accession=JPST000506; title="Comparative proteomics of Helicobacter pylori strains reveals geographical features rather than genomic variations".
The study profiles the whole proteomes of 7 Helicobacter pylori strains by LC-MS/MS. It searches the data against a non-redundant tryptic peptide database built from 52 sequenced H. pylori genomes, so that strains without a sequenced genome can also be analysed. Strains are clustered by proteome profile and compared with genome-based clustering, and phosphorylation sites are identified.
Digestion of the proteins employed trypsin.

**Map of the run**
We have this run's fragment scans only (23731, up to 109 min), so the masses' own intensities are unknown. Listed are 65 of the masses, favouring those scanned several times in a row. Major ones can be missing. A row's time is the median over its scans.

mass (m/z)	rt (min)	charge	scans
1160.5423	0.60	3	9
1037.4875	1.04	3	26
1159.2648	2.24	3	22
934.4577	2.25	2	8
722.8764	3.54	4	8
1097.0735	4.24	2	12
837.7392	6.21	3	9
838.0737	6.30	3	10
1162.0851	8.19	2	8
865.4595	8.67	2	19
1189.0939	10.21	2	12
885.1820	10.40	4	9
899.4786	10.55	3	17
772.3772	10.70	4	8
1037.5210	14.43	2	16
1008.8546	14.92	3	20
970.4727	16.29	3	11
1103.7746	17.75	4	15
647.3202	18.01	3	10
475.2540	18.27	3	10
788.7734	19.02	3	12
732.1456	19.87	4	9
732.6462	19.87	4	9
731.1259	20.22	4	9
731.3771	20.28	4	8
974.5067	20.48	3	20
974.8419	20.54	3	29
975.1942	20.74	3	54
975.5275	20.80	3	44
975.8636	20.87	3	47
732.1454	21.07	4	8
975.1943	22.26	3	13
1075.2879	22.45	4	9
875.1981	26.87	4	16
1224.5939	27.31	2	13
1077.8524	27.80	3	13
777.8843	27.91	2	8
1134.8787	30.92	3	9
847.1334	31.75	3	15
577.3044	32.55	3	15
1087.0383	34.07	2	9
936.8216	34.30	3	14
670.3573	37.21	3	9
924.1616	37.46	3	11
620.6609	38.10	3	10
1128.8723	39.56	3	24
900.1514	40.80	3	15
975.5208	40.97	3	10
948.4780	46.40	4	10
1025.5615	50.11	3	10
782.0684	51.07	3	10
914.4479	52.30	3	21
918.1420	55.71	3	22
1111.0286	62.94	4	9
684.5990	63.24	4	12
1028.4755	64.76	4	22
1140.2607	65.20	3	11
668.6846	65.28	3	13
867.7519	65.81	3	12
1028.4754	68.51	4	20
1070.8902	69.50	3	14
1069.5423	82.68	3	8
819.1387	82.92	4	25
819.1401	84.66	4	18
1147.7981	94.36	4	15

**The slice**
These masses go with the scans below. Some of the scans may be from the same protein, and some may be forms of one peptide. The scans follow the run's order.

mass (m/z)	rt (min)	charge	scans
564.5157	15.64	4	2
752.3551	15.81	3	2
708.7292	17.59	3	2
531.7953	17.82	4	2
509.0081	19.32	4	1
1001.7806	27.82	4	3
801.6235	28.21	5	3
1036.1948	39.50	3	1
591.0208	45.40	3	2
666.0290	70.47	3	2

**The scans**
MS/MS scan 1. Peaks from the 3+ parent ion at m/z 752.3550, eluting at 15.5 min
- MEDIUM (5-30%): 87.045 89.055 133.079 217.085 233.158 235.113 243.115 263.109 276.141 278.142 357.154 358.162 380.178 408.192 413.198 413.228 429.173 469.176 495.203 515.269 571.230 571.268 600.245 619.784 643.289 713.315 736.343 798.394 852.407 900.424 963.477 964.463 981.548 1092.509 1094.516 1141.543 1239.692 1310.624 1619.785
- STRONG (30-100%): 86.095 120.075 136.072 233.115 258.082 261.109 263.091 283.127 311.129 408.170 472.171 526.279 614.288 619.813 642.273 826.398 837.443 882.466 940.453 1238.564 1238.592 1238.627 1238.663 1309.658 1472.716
What each peak is:
* 86.095 = imm. L/I
* 408.192 = PYF internal
* 600.245 = PC[+57.0215]VDQ internal
* 619.813 = y10++
* 882.466 = y7
* 940.453 = y15++
* 1238.627 = y10
* 1309.658 = y11
* 1472.716 = y12
* 1619.785 = y13
Peptide matches:
1. FDIPYFYAPC[+57.0215]VDQILHEK - highly likely
Source protein: a variant or close relative of Formyltetrahydrofolate deformylase (purU, A0AB37UX49)

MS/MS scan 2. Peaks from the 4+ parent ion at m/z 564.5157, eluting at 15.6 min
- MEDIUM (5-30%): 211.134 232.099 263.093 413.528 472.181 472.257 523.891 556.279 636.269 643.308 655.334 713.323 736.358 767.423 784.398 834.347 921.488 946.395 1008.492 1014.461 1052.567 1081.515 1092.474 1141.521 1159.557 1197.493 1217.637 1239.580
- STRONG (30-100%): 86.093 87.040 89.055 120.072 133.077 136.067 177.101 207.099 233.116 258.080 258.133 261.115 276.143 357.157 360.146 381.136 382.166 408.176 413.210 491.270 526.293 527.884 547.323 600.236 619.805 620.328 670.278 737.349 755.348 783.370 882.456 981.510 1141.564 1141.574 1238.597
What each peak is:
* 86.093 = imm. L/I
* 413.210 = y3
* 491.270 = y8++
* 526.293 = y4
* 619.805 = y10++
* 655.334 = y11++
* 767.423 = y6
* 783.370 = b6
* 882.456 = y7
* 981.510 = y8
* 1141.564 = y9
* 1238.597 = y10
Peptide matches:
1. FDIPYFYAPC[+57.0215]VDQILHEK - highly likely
Source protein: a variant or close relative of Formyltetrahydrofolate deformylase (purU, A0AB37UX49)

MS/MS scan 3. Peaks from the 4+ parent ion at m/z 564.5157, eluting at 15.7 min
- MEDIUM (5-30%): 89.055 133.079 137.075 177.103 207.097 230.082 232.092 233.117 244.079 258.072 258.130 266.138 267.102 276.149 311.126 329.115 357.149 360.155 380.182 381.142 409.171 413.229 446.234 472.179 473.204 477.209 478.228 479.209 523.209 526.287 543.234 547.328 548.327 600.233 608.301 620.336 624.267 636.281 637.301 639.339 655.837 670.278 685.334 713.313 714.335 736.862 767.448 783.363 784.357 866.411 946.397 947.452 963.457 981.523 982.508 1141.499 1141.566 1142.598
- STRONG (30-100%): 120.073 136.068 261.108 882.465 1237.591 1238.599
Same precursor as scan 2 and at about the same time. The peaks in common include that scan's b6, y7, y8, y9 and y10.
What each peak is:
* 736.862 = y12++
* 767.448 = y6
* 783.363 = b6
* 882.465 = y7
* 981.523 = y8
* 1141.566 = y9
* 1238.599 = y10
Peptide matches:
1. FDIPYFYAPC[+57.0215]VDQILHEK - highly likely
Source protein: a variant or close relative of Formyltetrahydrofolate deformylase (purU, A0AB37UX49)

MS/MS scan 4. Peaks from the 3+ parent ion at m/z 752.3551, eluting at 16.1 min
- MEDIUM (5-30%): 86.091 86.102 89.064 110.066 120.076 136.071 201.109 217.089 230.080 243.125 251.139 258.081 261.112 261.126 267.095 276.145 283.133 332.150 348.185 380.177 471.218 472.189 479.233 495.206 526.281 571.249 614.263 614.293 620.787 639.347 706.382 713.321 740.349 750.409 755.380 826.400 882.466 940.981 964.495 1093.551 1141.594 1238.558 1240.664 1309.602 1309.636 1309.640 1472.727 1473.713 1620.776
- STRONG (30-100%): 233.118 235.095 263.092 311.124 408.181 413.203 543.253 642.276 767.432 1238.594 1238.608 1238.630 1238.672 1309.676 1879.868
Same precursor as scan 1. The peaks in common include scan 1's y7, y10, y11 and y12.
What each peak is:
* 348.185 = a3
* 413.203 = y3
* 750.409 = y6-NH3
* 767.432 = y6
* 882.466 = y7
* 964.495 = y8-NH3
* 1238.630 = y10
* 1309.640 = y11
* 1472.727 = y12
* 1879.868 = y15
Peptide matches:
1. FDIPYFYAPC[+57.0215]VDQILHEK - highly likely
Source protein: a variant or close relative of Formyltetrahydrofolate deformylase (purU, A0AB37UX49)

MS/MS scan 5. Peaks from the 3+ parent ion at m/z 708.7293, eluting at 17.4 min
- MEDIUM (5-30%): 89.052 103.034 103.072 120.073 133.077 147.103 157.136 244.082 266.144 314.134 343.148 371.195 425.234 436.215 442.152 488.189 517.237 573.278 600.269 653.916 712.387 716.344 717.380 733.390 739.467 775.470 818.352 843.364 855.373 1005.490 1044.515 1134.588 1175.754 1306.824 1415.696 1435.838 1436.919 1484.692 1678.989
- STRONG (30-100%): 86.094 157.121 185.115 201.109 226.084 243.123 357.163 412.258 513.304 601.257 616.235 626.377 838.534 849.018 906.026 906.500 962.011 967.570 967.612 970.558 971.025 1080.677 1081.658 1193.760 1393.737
What each peak is:
* 86.094 = imm. L/I
* 157.136 = a2
* 653.916 = y11++
* 775.470 = y13++
* 818.352 = b7
* 849.018 = y14++
* 906.026 = y15++
* 967.612 = y8
* 970.558 = y16++
* 1044.515 = b9
* 1080.677 = y9
* 1175.754 = y10-H2O
* 1193.760 = y10
* 1306.824 = y11
* 1678.989 = y14-H2O
Peptide matches:
1. ALENFNELLIEVILTHKK - highly likely
Source protein: Formyltetrahydrofolate deformylase (purU, A0AB37UX49)

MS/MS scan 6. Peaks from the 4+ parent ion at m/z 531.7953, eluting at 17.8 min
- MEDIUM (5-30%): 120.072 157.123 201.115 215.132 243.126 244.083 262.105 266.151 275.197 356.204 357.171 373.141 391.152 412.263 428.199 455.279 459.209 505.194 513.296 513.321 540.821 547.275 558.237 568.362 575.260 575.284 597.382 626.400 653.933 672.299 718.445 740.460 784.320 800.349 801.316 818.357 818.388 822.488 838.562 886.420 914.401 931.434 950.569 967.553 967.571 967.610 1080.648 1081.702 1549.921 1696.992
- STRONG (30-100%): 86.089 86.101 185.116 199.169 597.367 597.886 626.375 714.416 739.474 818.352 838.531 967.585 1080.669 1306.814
What each peak is:
* 412.263 = y3
* 513.321 = y4
* 575.284 = b5
* 597.382 = y10++
* 626.400 = y5
* 653.933 = y11++
* 672.299 = b6-NH3
* 718.445 = y12++
* 739.474 = y6
* 800.349 = b7-H2O
* 818.357 = b7
* 838.562 = y7
* 931.434 = b8
* 950.569 = y8-NH3
* 967.585 = y8
* 1080.669 = y9
* 1549.921 = y13
* 1696.992 = y14
Peptide matches:
1. ALENFNELLIEVILTHKK - almost certain
Source protein: Formyltetrahydrofolate deformylase (purU, A0AB37UX49)

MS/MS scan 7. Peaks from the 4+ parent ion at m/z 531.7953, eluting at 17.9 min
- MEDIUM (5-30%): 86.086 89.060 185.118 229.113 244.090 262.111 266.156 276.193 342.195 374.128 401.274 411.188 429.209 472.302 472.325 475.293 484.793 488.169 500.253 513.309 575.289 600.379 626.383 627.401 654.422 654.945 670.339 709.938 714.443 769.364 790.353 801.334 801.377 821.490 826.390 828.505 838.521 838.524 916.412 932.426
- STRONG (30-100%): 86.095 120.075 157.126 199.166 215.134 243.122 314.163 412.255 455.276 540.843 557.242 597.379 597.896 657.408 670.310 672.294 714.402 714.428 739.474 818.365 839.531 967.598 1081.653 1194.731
Same precursor as scan 6 and at about the same time. Shared peaks include scan 6's b5, b7, y4, y6, y8 and y10++.
What each peak is:
* 86.095 = imm. L/I
* 411.188 = b4-NH3
* 475.293 = y8-H2O++
* 513.309 = y4
* 540.843 = y9++
* 575.289 = b5
* 597.379 = y10++
* 672.294 = b6-NH3
* 709.938 = y12-NH3++
* 739.474 = y6
* 801.334 = b7-NH3
* 818.365 = b7
* 967.598 = y8
Peptide matches:
1. ALENFNELLIEVILTHKK - highly likely
Source protein: Formyltetrahydrofolate deformylase (purU, A0AB37UX49)

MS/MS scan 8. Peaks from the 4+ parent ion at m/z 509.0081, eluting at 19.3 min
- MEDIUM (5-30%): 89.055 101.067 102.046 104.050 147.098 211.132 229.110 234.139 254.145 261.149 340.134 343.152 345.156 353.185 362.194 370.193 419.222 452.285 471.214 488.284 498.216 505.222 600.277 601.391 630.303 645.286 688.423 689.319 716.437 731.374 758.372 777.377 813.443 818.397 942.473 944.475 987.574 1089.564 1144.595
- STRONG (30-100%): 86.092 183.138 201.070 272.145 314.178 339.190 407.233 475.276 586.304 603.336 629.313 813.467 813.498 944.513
What each peak is:
* 104.050 = imm. M
* 234.139 = y2
* 254.145 = b3-H2O
* 362.194 = y3
* 419.222 = b4
* 475.276 = y4
* 586.304 = y5-NH3
* 603.336 = y5
* 629.313 = b6-H2O
* 716.437 = y6
* 758.372 = b7-H2O
* 813.498 = y7
* 942.473 = b9-H2O
* 944.513 = y8
* 1089.564 = b10
* 1144.595 = y10
Peptide matches:
1. GTIFLDEIAEMPLQLQSK - about even
2. GTIFLDEIAEMPIQLQSK - about even
Source protein: Transcriptional regulatory protein FlgR (flgR, O25408)

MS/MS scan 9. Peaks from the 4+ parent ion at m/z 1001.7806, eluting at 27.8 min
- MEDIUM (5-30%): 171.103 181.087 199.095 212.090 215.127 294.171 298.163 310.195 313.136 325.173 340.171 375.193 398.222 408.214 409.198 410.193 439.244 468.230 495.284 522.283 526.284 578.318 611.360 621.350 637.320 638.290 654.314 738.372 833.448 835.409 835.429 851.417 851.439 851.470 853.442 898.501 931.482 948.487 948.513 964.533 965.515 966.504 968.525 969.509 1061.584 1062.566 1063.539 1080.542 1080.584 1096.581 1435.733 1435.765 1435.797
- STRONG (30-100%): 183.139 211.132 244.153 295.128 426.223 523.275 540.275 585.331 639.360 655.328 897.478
What each peak is:
* 522.283 = b5-H2O
* 540.275 = y10-NH3++
* 621.350 = b6-H2O
* 639.360 = b6
* 897.478 = y8
* 965.515 = b10
* 968.525 = y9
* 1096.581 = y10
* 1435.765 = y13
Peptide matches:
1. ELSPLVPATGTLNPTLNPTLNPTLNPLEQAPTNPLMPK - about even
Source protein: Protein-export membrane protein SecG (BIZ48_04865, A0A1Q9J9B1), if the peptide is right

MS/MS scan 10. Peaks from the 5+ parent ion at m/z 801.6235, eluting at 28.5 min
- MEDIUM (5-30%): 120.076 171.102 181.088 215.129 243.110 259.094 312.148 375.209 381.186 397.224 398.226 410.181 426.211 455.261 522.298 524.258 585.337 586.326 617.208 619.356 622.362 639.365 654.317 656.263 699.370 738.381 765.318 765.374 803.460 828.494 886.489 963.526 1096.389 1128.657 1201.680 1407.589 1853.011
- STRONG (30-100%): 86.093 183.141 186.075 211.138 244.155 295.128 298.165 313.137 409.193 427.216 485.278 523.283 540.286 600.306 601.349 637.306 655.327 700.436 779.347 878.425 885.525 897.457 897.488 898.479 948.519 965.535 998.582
What each peak is:
* 375.209 = y3
* 427.216 = b4
* 522.298 = b5-H2O
* 540.286 = y10-NH3++
* 585.337 = y5
* 639.365 = b6
* 897.488 = y8
* 965.535 = b10
Peptide matches:
1. ELSPLVPATGTLNPTLNPTLNPTLNPLEQAPTNPLMPK - about even
Source protein: Protein-export membrane protein SecG (BIZ48_04865, A0A1Q9J9B1), if the peptide is right

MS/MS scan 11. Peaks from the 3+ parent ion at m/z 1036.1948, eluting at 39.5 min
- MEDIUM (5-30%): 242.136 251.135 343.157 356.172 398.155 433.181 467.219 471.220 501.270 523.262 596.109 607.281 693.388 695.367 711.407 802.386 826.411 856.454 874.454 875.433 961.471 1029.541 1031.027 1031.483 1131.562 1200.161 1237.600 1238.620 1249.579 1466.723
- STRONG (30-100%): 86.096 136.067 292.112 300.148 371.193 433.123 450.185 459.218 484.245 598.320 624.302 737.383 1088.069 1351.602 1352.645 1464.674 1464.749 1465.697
What each peak is:
* 86.096 = imm. L/I
* 523.262 = y4
* 607.281 = y5-NH3
* 624.302 = y5
* 737.383 = y6
* 802.386 = b8-H2O
* 856.454 = y7-H2O
* 874.454 = y7
* 961.471 = y8
* 1029.541 = b10-NH3
* 1031.027 = y17++
* 1237.600 = y10
* 1464.749 = y12
* 1466.723 = b26++
Peptide matches:
1. TDIAGAYQIINQQLLLNEFSHLTYANR - highly likely
Source protein: a variant or close relative of DUF2156 domain-containing protein (EGM89_03175, A0AB74KM29)

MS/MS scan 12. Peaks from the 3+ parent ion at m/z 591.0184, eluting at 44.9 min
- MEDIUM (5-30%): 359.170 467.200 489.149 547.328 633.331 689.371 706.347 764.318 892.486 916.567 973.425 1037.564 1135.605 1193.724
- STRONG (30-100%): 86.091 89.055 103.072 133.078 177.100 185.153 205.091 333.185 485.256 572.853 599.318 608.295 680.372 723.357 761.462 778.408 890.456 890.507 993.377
What each peak is: none
Peptide matches: no confident match

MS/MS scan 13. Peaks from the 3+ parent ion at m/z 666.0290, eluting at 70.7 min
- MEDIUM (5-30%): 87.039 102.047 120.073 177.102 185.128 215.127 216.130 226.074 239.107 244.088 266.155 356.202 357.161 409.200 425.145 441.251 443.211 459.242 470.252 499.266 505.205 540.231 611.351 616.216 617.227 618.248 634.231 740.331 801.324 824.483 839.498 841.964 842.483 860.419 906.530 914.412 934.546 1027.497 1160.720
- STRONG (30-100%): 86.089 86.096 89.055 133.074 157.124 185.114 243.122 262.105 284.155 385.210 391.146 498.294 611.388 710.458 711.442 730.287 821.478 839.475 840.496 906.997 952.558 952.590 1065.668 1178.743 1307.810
Compared with scan 6, the neutral mass is about 128.09 Da lighter. Moved by the same mass: scan 6's y6 to 611.388 (y5 here), y7 to 710.458 (y6 here), y8 to 839.498 (y7 here), y9 to 952.590 (y8 here).
What each peak is:
* 86.096 = imm. L/I
* 185.128 = b2
* 498.294 = y4
* 505.205 = ENFN internal
* 611.388 = y5
* 710.458 = y6
* 821.478 = y7-H2O
* 839.498 = y7
* 841.964 = y14++
* 914.412 = b8-NH3
* 952.590 = y8
* 1027.497 = b9-NH3
* 1065.668 = y9
* 1160.720 = y10-H2O
* 1178.743 = y10
* 1307.810 = y11
Peptide matches:
1. ALENFNELLIEVILTHK - almost certain
Source protein: Formyltetrahydrofolate deformylase (purU, A0AB37UX49)

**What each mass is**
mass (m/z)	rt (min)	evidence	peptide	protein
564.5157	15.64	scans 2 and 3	FDIPYFYAPC[+57.0215]VDQILHEK	a variant or close relative of purU
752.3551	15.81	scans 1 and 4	FDIPYFYAPC[+57.0215]VDQILHEK	a variant or close relative of purU
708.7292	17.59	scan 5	ALENFNELLIEVILTHKK	purU
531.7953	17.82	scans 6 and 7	ALENFNELLIEVILTHKK	purU
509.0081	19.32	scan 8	GTIFLDEIAEMPLQLQSK (I or L uncertain)	flgR
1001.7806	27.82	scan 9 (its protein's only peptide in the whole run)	ELSPLVPATGTLNPTLNPTLNPTLNPLEQAPTNPLMPK (uncertain)	Protein-export membrane protein SecG (A0A1Q9J9B1), if the peptide is right (rests on one peptide)
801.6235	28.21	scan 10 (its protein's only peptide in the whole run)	ELSPLVPATGTLNPTLNPTLNPTLNPLEQAPTNPLMPK (uncertain)	Protein-export membrane protein SecG (A0A1Q9J9B1), if the peptide is right (rests on one peptide)
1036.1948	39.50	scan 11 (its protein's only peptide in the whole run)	TDIAGAYQIINQQLLLNEFSHLTYANR	a variant or close relative of DUF2156 domain-containing protein (A0AB74KM29) (rests on one peptide)
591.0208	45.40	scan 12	not assigned	-
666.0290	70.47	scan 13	ALENFNELLIEVILTHK	purU

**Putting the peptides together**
- Scans 1, 2, 3, 4, 5, 6, 7 and 13: 3 peptides of Formyltetrahydrofolate deformylase (purU, A0AB37UX49) or of its close relatives.